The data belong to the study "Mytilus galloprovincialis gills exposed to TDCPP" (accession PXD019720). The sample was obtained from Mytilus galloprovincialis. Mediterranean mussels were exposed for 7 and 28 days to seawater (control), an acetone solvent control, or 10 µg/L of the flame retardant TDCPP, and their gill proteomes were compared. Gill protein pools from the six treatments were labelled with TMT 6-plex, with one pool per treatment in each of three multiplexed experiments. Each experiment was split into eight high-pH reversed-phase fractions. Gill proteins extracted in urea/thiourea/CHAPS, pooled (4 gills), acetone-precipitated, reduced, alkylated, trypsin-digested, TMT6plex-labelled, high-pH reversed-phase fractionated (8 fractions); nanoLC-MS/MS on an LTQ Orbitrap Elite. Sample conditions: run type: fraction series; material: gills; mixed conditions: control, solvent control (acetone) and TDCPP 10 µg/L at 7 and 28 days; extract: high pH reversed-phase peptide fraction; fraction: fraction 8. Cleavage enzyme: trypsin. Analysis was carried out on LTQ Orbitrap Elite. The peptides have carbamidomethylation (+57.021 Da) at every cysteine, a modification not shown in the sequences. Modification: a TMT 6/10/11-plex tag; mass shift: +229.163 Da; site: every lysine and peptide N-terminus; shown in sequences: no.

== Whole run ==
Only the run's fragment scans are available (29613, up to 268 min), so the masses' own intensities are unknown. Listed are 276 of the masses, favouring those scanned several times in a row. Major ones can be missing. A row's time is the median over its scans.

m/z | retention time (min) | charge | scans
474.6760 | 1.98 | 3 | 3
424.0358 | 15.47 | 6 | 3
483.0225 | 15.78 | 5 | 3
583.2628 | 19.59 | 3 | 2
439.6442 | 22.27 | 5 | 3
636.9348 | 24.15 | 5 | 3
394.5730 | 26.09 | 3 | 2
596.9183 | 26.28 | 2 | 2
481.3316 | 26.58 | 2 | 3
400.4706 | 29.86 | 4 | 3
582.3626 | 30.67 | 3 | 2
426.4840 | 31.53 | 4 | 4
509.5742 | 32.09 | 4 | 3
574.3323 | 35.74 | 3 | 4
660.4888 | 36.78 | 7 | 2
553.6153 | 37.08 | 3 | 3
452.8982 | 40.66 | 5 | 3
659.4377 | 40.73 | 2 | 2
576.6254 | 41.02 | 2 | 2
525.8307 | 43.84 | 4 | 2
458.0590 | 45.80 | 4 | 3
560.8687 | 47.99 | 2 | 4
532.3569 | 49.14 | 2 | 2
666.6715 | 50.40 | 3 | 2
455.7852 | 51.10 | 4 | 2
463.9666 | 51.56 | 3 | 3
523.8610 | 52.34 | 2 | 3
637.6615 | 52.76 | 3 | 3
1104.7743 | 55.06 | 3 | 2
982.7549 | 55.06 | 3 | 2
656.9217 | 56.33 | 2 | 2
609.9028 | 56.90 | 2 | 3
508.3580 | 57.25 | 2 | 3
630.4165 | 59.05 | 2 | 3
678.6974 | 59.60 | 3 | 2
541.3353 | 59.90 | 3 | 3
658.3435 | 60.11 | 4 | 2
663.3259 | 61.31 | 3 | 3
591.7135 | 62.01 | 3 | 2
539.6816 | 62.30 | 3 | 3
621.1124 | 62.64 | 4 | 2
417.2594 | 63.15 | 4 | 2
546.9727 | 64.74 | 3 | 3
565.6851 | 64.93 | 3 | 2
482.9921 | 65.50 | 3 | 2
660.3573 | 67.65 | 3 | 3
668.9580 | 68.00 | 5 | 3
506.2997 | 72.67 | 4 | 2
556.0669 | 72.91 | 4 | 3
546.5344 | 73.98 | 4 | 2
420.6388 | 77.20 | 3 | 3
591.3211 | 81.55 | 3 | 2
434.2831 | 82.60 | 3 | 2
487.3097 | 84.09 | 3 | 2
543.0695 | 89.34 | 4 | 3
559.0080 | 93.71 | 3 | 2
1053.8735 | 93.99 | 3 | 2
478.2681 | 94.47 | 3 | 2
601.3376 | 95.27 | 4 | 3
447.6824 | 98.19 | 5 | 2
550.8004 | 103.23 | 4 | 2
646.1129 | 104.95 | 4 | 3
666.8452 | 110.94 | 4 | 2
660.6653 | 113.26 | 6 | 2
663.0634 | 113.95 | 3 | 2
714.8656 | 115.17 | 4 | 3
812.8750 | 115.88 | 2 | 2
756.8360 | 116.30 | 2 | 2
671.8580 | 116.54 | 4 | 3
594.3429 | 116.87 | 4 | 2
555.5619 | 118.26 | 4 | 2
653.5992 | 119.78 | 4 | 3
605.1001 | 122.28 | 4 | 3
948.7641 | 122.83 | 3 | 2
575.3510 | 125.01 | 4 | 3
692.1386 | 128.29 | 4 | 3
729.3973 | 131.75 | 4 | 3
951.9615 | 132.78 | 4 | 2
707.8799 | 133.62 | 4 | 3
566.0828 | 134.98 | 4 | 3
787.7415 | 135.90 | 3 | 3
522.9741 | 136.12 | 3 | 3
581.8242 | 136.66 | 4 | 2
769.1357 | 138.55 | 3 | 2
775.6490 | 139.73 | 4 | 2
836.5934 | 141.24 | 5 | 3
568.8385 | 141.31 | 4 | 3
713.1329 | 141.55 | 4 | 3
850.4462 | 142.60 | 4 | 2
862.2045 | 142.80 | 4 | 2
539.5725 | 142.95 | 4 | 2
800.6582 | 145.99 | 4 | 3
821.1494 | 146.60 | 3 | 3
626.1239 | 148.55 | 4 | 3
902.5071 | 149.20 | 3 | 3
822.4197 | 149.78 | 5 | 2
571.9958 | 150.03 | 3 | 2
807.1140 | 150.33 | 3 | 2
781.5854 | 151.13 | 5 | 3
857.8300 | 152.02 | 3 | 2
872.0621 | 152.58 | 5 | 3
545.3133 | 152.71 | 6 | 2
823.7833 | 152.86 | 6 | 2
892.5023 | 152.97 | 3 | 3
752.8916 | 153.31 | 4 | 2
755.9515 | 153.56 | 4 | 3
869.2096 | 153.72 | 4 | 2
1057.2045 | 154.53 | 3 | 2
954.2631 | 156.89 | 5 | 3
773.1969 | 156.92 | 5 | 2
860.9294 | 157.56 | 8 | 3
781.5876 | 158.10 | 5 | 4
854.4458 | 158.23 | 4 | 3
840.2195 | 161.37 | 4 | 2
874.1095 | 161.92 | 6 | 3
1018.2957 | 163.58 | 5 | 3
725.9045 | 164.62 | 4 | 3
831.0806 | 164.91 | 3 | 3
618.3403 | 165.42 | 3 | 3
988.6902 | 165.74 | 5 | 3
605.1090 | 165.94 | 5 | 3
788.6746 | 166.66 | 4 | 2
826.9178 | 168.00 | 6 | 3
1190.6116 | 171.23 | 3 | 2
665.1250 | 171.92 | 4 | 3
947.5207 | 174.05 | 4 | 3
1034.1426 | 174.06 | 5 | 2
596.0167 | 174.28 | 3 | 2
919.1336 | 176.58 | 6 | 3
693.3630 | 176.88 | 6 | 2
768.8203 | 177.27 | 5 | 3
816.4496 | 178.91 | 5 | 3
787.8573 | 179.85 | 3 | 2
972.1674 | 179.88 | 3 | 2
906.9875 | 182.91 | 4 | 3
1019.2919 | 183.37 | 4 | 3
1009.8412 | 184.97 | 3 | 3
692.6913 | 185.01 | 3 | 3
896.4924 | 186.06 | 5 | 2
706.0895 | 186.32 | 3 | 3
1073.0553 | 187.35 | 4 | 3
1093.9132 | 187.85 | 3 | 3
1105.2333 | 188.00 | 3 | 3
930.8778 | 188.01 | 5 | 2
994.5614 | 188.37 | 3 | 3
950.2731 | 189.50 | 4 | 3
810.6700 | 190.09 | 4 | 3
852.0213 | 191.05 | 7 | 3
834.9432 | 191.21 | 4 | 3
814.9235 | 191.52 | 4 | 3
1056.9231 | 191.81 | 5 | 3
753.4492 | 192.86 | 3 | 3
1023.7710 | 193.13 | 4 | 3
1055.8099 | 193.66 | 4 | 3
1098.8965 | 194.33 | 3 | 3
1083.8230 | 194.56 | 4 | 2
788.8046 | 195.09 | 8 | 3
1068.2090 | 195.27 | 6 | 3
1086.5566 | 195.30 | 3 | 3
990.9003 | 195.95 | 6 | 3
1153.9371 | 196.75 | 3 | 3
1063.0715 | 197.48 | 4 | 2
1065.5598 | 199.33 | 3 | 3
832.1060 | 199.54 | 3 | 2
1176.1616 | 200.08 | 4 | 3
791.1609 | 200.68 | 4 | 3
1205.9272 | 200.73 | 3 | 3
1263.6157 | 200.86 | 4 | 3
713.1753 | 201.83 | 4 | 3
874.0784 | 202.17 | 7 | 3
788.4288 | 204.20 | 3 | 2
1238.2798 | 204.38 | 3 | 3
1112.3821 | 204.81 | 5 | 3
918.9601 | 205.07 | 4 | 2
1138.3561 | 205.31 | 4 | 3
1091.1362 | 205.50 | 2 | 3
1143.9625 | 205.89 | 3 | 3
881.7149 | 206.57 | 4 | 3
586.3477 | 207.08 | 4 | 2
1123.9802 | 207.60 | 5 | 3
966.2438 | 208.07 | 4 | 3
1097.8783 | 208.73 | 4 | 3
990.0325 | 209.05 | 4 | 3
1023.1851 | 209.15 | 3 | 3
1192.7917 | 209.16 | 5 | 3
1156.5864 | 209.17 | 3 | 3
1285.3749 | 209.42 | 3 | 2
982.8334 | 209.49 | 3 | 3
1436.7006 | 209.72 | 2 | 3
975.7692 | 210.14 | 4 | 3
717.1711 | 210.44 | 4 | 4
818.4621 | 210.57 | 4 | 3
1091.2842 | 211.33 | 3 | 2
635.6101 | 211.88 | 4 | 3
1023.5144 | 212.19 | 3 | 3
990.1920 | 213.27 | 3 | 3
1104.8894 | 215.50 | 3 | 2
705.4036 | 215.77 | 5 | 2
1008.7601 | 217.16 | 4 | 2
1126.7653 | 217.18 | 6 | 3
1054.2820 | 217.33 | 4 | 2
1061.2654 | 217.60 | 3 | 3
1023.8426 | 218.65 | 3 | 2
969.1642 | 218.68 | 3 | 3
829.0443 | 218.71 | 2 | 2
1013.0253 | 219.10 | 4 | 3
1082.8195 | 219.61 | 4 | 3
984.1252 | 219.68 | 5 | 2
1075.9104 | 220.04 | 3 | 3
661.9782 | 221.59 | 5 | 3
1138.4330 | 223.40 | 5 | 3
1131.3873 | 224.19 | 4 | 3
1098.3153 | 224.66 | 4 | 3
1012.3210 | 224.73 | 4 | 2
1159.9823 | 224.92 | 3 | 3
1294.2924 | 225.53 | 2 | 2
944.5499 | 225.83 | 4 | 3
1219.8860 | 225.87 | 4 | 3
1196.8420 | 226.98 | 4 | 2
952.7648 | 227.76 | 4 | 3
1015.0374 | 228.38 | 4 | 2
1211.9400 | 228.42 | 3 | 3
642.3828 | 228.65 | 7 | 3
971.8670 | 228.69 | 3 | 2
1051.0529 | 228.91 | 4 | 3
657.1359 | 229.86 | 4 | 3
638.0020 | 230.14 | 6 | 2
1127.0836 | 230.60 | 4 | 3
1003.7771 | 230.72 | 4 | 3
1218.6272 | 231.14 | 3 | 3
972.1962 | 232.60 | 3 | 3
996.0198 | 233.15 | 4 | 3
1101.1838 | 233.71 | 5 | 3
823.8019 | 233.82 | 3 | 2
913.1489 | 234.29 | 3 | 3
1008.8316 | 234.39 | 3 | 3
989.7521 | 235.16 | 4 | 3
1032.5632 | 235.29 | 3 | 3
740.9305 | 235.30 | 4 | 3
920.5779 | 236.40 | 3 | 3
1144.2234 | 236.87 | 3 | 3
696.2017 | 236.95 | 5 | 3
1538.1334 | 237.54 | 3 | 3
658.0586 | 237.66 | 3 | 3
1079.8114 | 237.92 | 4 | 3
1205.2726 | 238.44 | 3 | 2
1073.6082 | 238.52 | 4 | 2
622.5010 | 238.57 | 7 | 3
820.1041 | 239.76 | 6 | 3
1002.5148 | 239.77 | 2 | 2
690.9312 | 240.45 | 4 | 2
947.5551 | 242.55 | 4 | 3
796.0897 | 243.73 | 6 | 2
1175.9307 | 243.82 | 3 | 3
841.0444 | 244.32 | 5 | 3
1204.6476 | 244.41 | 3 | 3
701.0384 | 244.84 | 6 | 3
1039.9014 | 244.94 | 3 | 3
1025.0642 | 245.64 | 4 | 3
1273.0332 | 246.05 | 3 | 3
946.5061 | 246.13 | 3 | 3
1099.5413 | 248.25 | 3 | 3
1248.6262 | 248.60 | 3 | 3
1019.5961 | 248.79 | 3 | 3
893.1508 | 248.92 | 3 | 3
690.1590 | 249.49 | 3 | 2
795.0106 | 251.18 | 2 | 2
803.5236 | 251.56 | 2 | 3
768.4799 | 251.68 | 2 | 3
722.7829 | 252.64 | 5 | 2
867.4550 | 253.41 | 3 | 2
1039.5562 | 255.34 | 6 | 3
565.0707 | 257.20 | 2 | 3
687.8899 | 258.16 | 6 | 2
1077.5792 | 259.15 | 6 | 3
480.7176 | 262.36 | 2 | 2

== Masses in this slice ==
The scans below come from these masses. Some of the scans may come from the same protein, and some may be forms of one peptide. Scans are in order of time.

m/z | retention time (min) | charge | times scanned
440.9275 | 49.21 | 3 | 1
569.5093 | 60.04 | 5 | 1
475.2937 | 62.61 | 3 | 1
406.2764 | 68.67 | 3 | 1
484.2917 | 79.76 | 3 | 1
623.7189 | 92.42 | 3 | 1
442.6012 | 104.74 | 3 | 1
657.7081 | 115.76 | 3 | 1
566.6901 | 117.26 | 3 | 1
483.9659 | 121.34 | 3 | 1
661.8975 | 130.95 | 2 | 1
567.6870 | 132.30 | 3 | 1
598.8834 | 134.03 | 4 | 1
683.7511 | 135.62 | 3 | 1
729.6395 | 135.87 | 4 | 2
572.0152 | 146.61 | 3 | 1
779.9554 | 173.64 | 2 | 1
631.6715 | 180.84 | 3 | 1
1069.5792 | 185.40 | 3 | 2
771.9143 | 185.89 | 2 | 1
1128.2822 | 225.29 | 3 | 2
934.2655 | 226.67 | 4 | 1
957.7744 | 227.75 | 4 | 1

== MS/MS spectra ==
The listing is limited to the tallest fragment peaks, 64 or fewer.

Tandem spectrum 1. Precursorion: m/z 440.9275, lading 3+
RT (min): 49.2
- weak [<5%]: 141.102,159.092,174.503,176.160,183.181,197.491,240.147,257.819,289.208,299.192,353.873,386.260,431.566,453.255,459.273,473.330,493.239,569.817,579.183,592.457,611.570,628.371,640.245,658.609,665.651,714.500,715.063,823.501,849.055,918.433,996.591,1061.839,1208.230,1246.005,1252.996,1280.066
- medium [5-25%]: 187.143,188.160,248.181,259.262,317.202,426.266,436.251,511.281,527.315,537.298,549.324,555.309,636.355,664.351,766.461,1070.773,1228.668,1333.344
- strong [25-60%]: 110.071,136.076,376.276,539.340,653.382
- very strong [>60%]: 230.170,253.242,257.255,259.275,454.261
What each peak is: 376.276 (y1), 539.340 (y2), 653.382 (y3), 766.461 (y4), 317.202 (b1), 454.261 (b2), 555.309 (b3), 636.355 (y3-NH3), 436.251 (b2-H2O), 537.298 (b3-H2O), 289.208 (a1), 426.266 (a2), 527.315 (a3), 110.071 (imm. H), 136.076 (imm. Y), 230.170 (tag ion)
Match: SHTLNYK (99%)
From: EF-hand domain-containing protein 1 (MGAL_10B034900, A0A8B6DR40)

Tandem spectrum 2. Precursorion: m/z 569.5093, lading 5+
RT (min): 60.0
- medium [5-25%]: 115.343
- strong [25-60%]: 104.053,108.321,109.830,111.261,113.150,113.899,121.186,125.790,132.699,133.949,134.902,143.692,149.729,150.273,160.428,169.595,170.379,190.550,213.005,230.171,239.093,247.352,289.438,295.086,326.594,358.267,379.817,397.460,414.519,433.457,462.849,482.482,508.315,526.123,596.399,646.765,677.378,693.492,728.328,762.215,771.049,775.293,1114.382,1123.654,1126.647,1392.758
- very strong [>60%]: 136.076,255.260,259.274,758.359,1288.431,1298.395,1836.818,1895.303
What each peak is: nothing assigned
Match: not identified

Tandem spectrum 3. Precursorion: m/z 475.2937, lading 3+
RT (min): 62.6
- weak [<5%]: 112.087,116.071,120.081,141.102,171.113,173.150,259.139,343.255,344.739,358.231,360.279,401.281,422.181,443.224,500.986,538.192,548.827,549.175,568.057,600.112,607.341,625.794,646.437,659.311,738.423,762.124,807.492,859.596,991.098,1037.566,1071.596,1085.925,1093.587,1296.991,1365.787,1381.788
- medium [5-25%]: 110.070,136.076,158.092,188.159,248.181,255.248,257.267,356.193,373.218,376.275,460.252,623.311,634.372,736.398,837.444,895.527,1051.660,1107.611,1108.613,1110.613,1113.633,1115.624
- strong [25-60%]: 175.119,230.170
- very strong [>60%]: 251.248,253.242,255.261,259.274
What each peak is: 175.119 (y1), 373.218 (y3), 460.252 (y4), 623.311 (y5), 736.398 (y6), 837.444 (y7), 344.739 (b2^2), 401.281 (b3^2), 1051.660 (b5), 158.092 (y1-NH3), 259.139 (y2-NH3), 356.193 (y3-NH3), 443.224 (y4-NH3), 112.087 (imm. R-NH3), 136.076 (imm. Y), 230.170 (tag ion)
Match: KTLYSPTR (99%)
From: Uncharacterized protein (MGAL_10B041703, A0A8B6CAV2)

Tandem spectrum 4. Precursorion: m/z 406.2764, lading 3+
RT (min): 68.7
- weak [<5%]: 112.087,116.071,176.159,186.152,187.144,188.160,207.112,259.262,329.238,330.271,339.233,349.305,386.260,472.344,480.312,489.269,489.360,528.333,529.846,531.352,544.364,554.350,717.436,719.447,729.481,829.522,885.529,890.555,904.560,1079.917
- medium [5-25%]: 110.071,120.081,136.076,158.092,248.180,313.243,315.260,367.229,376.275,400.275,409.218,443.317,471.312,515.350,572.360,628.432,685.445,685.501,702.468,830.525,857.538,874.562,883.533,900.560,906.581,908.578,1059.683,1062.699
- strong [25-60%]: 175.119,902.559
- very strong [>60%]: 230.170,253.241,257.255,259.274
What each peak is: 175.119 (y1), 874.562 (y6), 400.275 (b2), 471.312 (b3), 572.360 (b4), 685.445 (b5), 158.092 (y1-NH3), 515.350 (y2-NH3), 628.432 (y3-NH3), 729.481 (y4-NH3), 857.538 (y6-NH3), 554.350 (b4-H2O), 315.260 (a1), 443.317 (a3), 544.364 (a4), 112.087 (imm. R-NH3), 230.170 (tag ion)
Match: LGATLKR (95%)
From: Uncharacterized protein (MGAL_10B072390, A0A8B6DP45)

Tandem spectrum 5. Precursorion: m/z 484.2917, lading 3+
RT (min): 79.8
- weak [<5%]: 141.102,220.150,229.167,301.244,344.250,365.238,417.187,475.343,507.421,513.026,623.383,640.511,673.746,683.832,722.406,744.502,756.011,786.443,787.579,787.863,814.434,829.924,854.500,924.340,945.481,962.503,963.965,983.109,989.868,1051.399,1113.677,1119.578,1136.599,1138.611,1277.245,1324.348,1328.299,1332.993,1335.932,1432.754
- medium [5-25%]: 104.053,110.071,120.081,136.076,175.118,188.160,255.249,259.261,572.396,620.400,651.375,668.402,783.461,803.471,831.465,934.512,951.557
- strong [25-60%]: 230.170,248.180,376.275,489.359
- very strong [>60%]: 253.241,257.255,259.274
What each peak is: 376.275 (y1), 489.359 (y2), 620.400 (y3), 783.461 (y4), 854.500 (y5), 951.557 (y6), 668.402 (b4), 831.465 (b5), 962.503 (b6), 651.375 (b4-NH3), 814.434 (b5-NH3), 945.481 (b6-NH3), 803.471 (a5), 934.512 (a6), 104.053 (imm. M), 136.076 (imm. Y), 230.170 (tag ion)
Match: RNPAYMLK (99%)
From: Cre-tyr-3 protein (AM593_03153, A0A3R5Q2X6)

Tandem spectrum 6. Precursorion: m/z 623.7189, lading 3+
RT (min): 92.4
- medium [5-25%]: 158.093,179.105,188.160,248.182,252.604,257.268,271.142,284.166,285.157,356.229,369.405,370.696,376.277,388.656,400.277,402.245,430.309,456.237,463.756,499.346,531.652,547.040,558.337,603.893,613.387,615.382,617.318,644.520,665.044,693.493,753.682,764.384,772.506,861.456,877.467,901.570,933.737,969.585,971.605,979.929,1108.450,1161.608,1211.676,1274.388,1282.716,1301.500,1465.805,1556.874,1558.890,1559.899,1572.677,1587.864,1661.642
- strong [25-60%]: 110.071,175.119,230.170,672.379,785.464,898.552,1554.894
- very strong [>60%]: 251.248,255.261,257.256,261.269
What each peak is: 175.119 (y1), 402.245 (y4), 558.337 (y6), 672.379 (y7), 785.464 (y8), 898.552 (y9), 969.585 (y10), 1211.676 (y12), 1282.716 (y13), 772.506 (b3), 971.605 (b5), 158.093 (y1-NH3), 271.142 (internal NGV), 285.157 (internal ING), 230.170 (tag ion)
Match: KANQALINGVAGVR (99%)
From: Vinculin (MGAL_10B058989, A0A8B6BJ49)

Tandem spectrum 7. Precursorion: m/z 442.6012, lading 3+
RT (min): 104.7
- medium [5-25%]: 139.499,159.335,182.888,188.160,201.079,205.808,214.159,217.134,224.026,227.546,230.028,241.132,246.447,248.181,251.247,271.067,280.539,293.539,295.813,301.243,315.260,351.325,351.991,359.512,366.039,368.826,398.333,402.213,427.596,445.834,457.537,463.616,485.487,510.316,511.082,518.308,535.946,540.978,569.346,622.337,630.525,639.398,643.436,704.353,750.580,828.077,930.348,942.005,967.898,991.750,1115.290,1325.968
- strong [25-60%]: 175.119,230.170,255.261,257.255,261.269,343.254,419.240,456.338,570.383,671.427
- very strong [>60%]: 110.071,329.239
What each peak is: 175.119 (y1), 419.240 (y3), 518.308 (y4), 343.254 (b1), 456.338 (b2), 570.383 (b3), 671.427 (b4), 402.213 (y3-NH3), 315.260 (a1), 643.436 (a4), 110.071 (imm. H), 230.170 (tag ion)
Match: LLNTHVPFR (99%)
From: Sulfotransferase domain-containing protein (MGAL_10B087387, A0A8B6FJM3)

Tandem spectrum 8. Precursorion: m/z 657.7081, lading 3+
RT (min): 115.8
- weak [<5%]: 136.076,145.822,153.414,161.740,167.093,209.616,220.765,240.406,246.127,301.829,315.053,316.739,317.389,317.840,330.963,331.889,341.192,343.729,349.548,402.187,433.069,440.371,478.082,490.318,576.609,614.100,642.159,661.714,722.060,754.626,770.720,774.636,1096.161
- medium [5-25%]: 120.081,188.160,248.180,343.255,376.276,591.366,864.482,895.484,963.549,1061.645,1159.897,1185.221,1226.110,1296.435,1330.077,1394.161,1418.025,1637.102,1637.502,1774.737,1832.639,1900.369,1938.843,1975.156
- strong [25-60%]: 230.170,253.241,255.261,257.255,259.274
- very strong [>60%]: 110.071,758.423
What each peak is: 376.276 (y1), 490.318 (y2), 591.366 (y3), 864.482 (y5), 963.549 (y6), 343.255 (b1), 758.423 (b6), 895.484 (b7), 110.071 (imm. H), 230.170 (tag ion)
Match: IVSGGDHLVCLTNK (99%)
From: Regulator of chromosome condensation (MGAL_10B016071, A0A8B6D7C8)

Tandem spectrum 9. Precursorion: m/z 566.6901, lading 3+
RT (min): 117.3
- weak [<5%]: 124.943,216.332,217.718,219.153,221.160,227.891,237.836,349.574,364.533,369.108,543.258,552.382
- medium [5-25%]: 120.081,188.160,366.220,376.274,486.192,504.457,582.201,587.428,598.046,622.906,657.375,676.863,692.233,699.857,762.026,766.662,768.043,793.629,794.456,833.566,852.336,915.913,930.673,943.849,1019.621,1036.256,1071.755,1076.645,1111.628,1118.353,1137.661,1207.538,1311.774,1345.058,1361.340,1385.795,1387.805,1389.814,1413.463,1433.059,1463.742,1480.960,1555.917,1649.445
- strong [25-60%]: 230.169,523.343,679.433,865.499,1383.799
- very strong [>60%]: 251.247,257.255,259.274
What each peak is: 376.274 (y1), 523.343 (y2), 679.433 (y4), 794.456 (y5), 865.499 (y6), 1111.628 (y8), 587.428 (b1), 833.566 (b3), 1019.621 (b5), 1076.645 (b6), 120.081 (imm. F), 230.169 (tag ion)
Match: KFVADGVFK (99%)
From: 40S ribosomal protein S3 (MGAL_10B073729, A0A8B6DCE2)

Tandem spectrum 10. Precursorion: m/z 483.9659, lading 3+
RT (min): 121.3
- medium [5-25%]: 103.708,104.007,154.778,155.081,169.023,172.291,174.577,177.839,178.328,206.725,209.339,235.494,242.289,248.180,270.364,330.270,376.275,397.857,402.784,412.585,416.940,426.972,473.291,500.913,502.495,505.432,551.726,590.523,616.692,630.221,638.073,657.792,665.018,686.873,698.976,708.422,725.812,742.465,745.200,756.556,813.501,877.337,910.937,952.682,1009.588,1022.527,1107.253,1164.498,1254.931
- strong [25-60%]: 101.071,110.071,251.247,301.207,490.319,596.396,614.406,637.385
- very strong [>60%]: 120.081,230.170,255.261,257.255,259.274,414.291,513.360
What each peak is: 376.275 (y1), 490.319 (y2), 637.385 (y3), 708.422 (y4), 301.207 (b1), 414.291 (b2), 513.360 (b3), 614.406 (b4), 742.465 (b5), 813.501 (b6), 473.291 (y2-NH3), 596.396 (b4-H2O), 101.071 (imm. Q), 120.081 (imm. F), 230.170 (tag ion)
Match: ALVTQAFNK (99%)
From: EF-hand domain-containing protein (AM593_08310, A0A3R5Q145)

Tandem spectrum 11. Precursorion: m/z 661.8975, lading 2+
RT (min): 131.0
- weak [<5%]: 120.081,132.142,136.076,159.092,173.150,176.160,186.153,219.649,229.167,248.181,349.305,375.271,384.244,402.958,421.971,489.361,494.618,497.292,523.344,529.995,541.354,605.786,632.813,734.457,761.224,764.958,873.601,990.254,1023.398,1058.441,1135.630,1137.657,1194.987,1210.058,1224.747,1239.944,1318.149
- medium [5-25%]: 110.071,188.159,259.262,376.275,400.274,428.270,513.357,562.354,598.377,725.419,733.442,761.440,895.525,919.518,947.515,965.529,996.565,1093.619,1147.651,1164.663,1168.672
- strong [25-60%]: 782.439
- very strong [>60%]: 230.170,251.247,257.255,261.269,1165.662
What each peak is: 376.275 (y1), 562.354 (y2), 725.419 (y3), 782.439 (y4), 895.525 (y5), 996.565 (y6), 428.270 (b2), 541.354 (b3), 598.377 (b4), 761.440 (b5), 947.515 (b6), 523.344 (b3-H2O), 400.274 (a2), 513.357 (a3), 733.442 (a5), 919.518 (a6), 136.076 (imm. Y), 159.092 (imm. W), 230.170 (tag ion)
Match: PTLGYWK (99%)
From: glutathione transferase (MGAL_10B052408, A0A8B6CC47)

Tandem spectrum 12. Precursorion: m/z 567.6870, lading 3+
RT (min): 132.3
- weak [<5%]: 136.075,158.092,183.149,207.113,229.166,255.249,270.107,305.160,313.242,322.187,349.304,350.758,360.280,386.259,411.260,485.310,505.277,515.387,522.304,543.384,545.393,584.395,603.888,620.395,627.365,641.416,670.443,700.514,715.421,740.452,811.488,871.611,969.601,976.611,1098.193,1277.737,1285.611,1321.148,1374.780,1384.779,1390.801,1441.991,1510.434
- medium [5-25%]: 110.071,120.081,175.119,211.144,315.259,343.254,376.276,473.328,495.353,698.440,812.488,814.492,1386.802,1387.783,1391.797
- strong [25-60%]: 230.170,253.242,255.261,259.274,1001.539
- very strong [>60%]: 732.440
What each peak is: 175.119 (y1), 322.187 (y2), 522.304 (y4), 732.440 (y6), 1001.539 (y9), 343.254 (b1), 700.514 (b2), 350.758 (b2^2), 485.310 (b5^2), 158.092 (y1-NH3), 305.160 (y2-NH3), 505.277 (y4-NH3), 315.259 (a1), 270.107 (internal PGD), 411.260 (internal PILS), 627.365 (internal KPGD), 120.081 (imm. F), 230.170 (tag ion)
Match: LKPGDPILSFR (99%)
From: BTB/POZ domain-containing protein 16 (MGAL_10B092094, A0A8B6BHP5)

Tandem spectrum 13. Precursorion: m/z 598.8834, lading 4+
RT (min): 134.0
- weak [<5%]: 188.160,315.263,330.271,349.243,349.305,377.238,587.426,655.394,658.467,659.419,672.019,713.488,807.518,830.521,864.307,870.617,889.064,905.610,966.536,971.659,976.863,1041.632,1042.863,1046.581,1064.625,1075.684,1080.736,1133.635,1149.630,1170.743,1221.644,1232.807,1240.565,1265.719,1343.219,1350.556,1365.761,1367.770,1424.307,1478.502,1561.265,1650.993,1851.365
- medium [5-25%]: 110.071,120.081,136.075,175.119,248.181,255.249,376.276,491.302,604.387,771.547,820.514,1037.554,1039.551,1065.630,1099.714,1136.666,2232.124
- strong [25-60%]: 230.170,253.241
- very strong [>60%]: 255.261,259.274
What each peak is: 376.276 (y1), 491.302 (y2), 604.387 (y3), 1075.684 (y5), 587.426 (b1), 658.467 (b2), 771.547 (b3), 870.617 (b4), 971.659 (b5), 1099.714 (b6), 1170.743 (b7), 659.419 (b8^2), 120.081 (imm. F), 230.170 (tag ion)
Match: KALVTQAFNKLDK (99%)
From: EF-hand domain-containing protein (AM593_08310, A0A3R5Q145)

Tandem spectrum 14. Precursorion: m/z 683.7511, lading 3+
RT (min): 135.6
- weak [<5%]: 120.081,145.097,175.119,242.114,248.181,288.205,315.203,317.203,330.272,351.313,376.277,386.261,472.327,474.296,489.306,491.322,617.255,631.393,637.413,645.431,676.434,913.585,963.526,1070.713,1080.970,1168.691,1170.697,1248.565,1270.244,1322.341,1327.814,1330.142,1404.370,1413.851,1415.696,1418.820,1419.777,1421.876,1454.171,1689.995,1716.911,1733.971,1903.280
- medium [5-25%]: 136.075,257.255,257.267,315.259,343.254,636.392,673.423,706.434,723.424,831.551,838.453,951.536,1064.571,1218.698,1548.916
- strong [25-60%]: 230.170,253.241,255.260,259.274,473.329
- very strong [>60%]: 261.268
What each peak is: 376.277 (y1), 473.329 (y2), 636.392 (y3), 723.424 (y4), 838.453 (y5), 951.536 (y6), 1218.698 (y9), 343.254 (b1), 474.296 (b2), 831.551 (b3), 1413.851 (b9), 315.259 (a1), 136.075 (imm. Y), 230.170 (tag ion)
Match: IMKPGILDSYPK (99%)
From: glutathione transferase (MGAL_10B052408, A0A8B6CC47)

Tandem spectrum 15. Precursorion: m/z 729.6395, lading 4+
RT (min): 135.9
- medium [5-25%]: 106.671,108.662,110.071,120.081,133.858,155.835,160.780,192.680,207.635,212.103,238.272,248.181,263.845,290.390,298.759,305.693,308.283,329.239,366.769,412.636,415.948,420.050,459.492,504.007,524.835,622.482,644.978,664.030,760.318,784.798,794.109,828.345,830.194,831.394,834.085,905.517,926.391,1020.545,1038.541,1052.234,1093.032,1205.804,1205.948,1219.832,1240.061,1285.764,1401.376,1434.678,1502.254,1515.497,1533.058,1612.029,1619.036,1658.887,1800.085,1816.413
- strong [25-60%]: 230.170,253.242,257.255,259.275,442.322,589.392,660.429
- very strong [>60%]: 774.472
What each peak is: 905.517 (y5), 1020.545 (y6), 329.239 (b1), 442.322 (b2), 589.392 (b3), 660.429 (b4), 774.472 (b5), 110.071 (imm. H), 120.081 (imm. F), 230.170 (tag ion)
Match: VLFANPNNQAAIEHFDQMKNR (90%)
From: Vinculin (MGAL_10B058989, A0A8B6BJ49)

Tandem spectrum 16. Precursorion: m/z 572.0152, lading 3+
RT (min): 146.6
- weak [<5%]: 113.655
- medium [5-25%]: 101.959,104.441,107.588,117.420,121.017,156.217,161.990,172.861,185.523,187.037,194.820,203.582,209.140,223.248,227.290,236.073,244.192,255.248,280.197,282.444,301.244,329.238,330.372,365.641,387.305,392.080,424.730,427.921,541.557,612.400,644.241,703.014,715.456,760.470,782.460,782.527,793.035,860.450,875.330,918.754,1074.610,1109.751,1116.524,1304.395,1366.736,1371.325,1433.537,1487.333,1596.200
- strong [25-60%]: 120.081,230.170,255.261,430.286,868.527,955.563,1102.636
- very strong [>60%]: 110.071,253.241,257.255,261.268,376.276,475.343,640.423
What each peak is: 376.276 (y1), 475.343 (y2), 612.400 (y3), 1074.610 (y7), 329.238 (b1), 430.286 (b2), 640.423 (b4), 868.527 (b6), 955.563 (b7), 1102.636 (b8), 301.244 (a1), 110.071 (imm. H), 120.081 (imm. F), 230.170 (tag ion)
Match: VTPLLDSFHVK (99%)
From: DUF1330 domain-containing protein (MGAL_10B028716, A0A8B6EC95)

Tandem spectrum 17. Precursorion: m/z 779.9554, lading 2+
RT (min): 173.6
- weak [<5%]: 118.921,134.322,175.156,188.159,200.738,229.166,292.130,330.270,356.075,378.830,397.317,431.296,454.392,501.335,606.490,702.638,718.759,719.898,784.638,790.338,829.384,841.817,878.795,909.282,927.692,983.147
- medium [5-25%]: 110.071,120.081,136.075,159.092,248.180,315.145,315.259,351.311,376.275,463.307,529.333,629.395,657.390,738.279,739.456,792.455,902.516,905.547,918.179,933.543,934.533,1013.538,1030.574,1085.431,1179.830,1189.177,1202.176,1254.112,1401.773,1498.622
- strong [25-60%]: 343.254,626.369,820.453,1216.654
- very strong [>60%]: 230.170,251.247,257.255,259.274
What each peak is: 376.275 (y1), 463.307 (y2), 626.369 (y3), 739.456 (y4), 902.516 (y5), 1030.574 (y6), 1216.654 (y7), 343.254 (b1), 529.333 (b2), 657.390 (b3), 820.453 (b4), 933.543 (b5), 315.259 (a1), 501.335 (a2), 629.395 (a3), 792.455 (a4), 905.547 (a5), 136.075 (imm. Y), 159.092 (imm. W), 230.170 (tag ion)
Match: IWQYIYSK (99%)
From: Centractin (MGAL_10B091562, A0A8B6FXI7)

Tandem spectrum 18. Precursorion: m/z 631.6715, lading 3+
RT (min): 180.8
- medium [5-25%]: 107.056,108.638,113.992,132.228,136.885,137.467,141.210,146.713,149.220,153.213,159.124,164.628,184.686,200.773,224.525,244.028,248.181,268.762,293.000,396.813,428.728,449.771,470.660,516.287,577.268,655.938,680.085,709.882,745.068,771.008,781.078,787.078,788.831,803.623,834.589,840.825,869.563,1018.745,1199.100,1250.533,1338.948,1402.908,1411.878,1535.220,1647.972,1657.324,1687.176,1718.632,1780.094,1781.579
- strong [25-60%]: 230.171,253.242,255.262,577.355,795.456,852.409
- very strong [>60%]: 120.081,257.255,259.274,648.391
What each peak is: 852.409 (y5), 577.355 (b3), 648.391 (b4), 795.456 (b5), 120.081 (imm. F), 230.171 (tag ion)
Match: ALYAFFVSCDNK (90%)
From: phenylalanine 4-monooxygenase (MGAL_10B064416, A0A8B6DP95)

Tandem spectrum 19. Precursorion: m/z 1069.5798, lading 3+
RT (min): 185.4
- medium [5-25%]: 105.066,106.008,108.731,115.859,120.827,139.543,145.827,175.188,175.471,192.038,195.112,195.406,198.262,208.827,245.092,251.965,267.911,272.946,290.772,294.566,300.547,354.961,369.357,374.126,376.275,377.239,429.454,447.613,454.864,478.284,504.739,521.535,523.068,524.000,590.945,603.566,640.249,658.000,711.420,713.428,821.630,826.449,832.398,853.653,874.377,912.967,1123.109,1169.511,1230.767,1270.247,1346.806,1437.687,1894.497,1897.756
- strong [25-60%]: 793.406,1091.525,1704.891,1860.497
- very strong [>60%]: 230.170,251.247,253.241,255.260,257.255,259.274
What each peak is: 376.275 (y1), 711.420 (y4), 826.449 (y5), 377.239 (b1), 478.284 (b2), 793.406 (b4), 1091.525 (b8), 230.170 (tag ion)
Match: FTWEPGSGVPRPQSTLLGIQDTFSK (90%)
From: Uncharacterized protein (MGAL_10B020840, A0A8B6FGP2)

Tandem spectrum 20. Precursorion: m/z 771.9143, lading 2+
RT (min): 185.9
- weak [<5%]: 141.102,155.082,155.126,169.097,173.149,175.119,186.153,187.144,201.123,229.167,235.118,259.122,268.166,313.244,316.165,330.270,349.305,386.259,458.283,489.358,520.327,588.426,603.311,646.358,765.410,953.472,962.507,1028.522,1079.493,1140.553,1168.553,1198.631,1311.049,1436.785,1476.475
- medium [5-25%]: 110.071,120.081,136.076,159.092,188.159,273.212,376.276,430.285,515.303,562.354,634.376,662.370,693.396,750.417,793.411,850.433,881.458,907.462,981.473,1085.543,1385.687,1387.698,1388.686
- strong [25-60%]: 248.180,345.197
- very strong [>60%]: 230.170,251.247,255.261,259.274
What each peak is: 376.276 (y1), 562.354 (y2), 693.396 (y3), 750.417 (y4), 881.458 (y5), 1028.522 (y6), 1085.543 (y7), 1198.631 (y8), 345.197 (b1), 458.283 (b2), 515.303 (b3), 662.370 (b4), 793.411 (b5), 850.433 (b6), 981.473 (b7), 430.285 (a2), 634.376 (a4), 953.472 (a7), 120.081 (imm. F), 159.092 (imm. W), 230.170 (tag ion)
Match: DLGFMGMWK (99%)
From: Solute carrier family 25 (Mitochondrial phosphate transporter), member 3 (MGAL_10B006256, A0A8B6FIW7)

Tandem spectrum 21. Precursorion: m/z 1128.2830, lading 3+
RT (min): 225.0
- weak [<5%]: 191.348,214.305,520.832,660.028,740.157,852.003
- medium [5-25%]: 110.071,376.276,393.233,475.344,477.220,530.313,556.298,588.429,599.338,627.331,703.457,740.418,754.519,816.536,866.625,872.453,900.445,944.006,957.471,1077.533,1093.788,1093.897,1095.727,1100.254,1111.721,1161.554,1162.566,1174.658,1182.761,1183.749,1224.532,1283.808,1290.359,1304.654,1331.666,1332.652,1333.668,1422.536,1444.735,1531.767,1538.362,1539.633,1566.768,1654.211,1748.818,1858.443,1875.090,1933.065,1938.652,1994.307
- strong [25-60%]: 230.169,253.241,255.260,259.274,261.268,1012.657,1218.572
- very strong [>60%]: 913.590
What each peak is: 376.276 (y1), 475.344 (y2), 588.429 (y3), 703.457 (y4), 816.536 (y5), 913.590 (y6), 1012.657 (y7), 1111.721 (y8), 1182.761 (y9), 1283.808 (y10), 393.233 (b1), 556.298 (b2), 627.331 (b3), 740.418 (b4), 900.445 (b5), 957.471 (b6), 1161.554 (b8), 1218.572 (b9), 1331.666 (b10), 1444.735 (b11), 1531.767 (b12), 1748.818 (b14), 599.338 (a3), 872.453 (a5), 110.071 (imm. H), 230.169 (tag ion), 1162.566 (b8+i)
Match: YYALCGFGGLLSCGITHTAVVPLDLVK (99%)
From: Solute carrier family 25 (Mitochondrial phosphate transporter), member 3 (MGAL_10B006256, A0A8B6FIW7)

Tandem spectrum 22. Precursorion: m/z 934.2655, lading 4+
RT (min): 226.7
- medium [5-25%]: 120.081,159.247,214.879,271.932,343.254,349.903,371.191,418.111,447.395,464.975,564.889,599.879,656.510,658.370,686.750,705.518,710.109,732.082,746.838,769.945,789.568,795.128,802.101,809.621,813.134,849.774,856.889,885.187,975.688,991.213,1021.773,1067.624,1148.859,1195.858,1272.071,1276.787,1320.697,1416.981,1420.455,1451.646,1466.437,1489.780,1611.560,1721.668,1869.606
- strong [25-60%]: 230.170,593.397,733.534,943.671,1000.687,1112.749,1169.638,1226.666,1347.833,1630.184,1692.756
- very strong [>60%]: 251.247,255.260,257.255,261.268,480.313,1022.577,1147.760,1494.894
What each peak is: 733.534 (y2), 943.671 (y4), 1000.687 (y5), 1147.760 (y6), 1276.787 (y7), 1347.833 (y8), 1494.894 (y9), 343.254 (b1), 480.313 (b2), 593.397 (b3), 1022.577 (b7), 1169.638 (b8), 1226.666 (b9), 371.191 (internal IQE), 120.081 (imm. F), 230.170 (tag ion)
Match: LHISNLDFGVNDSDIQELFAEFGPLKK (99%)
From: THO complex subunit 4 (MGAL_10B069846, A0A8B6CH34)

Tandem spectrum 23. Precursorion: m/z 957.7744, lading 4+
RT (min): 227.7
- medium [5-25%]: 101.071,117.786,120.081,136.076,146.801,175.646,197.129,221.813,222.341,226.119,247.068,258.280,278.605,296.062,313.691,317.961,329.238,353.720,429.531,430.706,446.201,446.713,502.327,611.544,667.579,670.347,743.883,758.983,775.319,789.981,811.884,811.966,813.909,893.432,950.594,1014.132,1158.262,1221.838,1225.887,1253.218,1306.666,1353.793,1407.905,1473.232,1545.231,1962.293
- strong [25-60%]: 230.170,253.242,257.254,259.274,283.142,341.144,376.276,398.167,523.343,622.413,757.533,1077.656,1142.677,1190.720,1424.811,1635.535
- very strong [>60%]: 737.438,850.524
What each peak is: 376.276 (y1), 523.343 (y2), 622.413 (y3), 737.438 (y4), 850.524 (y5), 1077.656 (y8), 1190.720 (y9), 1353.793 (y10), 329.238 (b1), 757.533 (b3), 1142.677 (b7), 1424.811 (b10), 197.129 (internal PV), 226.119 (internal QP), 283.142 (internal PGQ), 341.144 (internal PQD), 398.167 (internal GPQD), 446.201 (internal YGPQ), 101.071 (imm. Q), 120.081 (imm. F), 136.076 (imm. Y), 230.170 (tag ion)
Match: VAKPGCAPGQPVFYGPQDFYIGAVIDVFK (90%)
From: EF-hand domain-containing protein 1 (MGAL_10B034900, A0A8B6DR40)

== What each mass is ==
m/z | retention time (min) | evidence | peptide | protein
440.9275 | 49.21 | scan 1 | SHTLNYK | EF-hand domain-containing protein 1 (A0A8B6DR40)
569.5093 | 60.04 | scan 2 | unknown | -
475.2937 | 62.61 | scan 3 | KTLYSPTR | Uncharacterized protein (A0A8B6CAV2)
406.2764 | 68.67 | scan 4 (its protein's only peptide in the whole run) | LGATLKR | Uncharacterized protein (A0A8B6DP45) (rests on one peptide)
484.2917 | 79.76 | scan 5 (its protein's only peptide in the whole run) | RNPAYMLK | Cre-tyr-3 protein (A0A3R5Q2X6) (rests on one peptide)
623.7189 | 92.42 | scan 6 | KANQALINGVAGVR | Vinculin (A0A8B6BJ49)
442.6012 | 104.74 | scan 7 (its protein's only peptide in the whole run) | LLNTHVPFR | Sulfotransferase domain-containing protein (A0A8B6FJM3) (rests on one peptide)
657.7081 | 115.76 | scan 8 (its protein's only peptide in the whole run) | IVSGGDHLVCLTNK | Regulator of chromosome condensation (A0A8B6D7C8) (rests on one peptide)
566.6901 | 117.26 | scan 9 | KFVADGVFK | 40S ribosomal protein S3 (A0A8B6DCE2)
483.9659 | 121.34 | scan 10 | ALVTQAFNK | EF-hand domain-containing protein (A0A3R5Q145)
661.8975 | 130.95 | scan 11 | PTLGYWK | glutathione transferase (A0A8B6CC47)
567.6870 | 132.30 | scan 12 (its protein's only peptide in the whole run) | LKPGDPILSFR | BTB/POZ domain-containing protein 16 (A0A8B6BHP5) (rests on one peptide)
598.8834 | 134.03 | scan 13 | KALVTQAFNKLDK | EF-hand domain-containing protein (A0A3R5Q145)
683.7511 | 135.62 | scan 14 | IMKPGILDSYPK | glutathione transferase (A0A8B6CC47)
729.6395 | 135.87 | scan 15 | VLFANPNNQAAIEHFDQMKNR | Vinculin (A0A8B6BJ49)
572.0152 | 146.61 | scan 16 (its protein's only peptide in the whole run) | VTPLLDSFHVK | DUF1330 domain-containing protein (A0A8B6EC95) (rests on one peptide)
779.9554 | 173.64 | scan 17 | IWQYIYSK | Centractin (A0A8B6FXI7)
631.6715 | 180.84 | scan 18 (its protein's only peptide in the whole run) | ALYAFFVSCDNK | phenylalanine 4-monooxygenase (A0A8B6DP95) (rests on one peptide)
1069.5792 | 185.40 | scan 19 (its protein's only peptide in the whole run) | FTWEPGSGVPRPQSTLLGIQDTFSK | Uncharacterized protein (A0A8B6FGP2) (rests on one peptide)
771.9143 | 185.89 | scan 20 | DLGFMGMWK | Solute carrier family 25 (Mitochondrial phosphate transporter), member 3 (A0A8B6FIW7)
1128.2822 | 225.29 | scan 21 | YYALCGFGGLLSCGITHTAVVPLDLVK | Solute carrier family 25 (Mitochondrial phosphate transporter), member 3 (A0A8B6FIW7)
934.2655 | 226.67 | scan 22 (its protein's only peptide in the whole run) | LHISNLDFGVNDSDIQELFAEFGPLKK | THO complex subunit 4 (A0A8B6CH34) (rests on one peptide)
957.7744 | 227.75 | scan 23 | VAKPGCAPGQPVFYGPQDFYIGAVIDVFK | EF-hand domain-containing protein 1 (A0A8B6DR40)

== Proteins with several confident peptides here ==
- Scans 1 and 23: 2 peptides of EF-hand domain-containing protein 1 (MGAL_10B034900, A0A8B6DR40). These scans cover residues 1178-1184 and 1624-1652 of its 1794 residues.
- Scans 6 and 15: 2 peptides of Vinculin (MGAL_10B058989, A0A8B6BJ49). These scans cover residues 574-594 and 712-725 of its 972 residues.
- Scans 10 and 13: 2 peptides of EF-hand domain-containing protein (AM593_08310, A0A3R5Q145). These scans cover residues 113-125 of its 181 residues.
- Scans 11 and 14: 2 peptides of glutathione transferase (MGAL_10B052408, A0A8B6CC47). These scans cover residues 2-8 and 168-179 of its 215 residues.
- Scans 20 and 21: 2 peptides of Solute carrier family 25 (Mitochondrial phosphate transporter), member 3 (MGAL_10B006256, A0A8B6FIW7). These scans cover residues 90-116 and 331-339 of its 386 residues.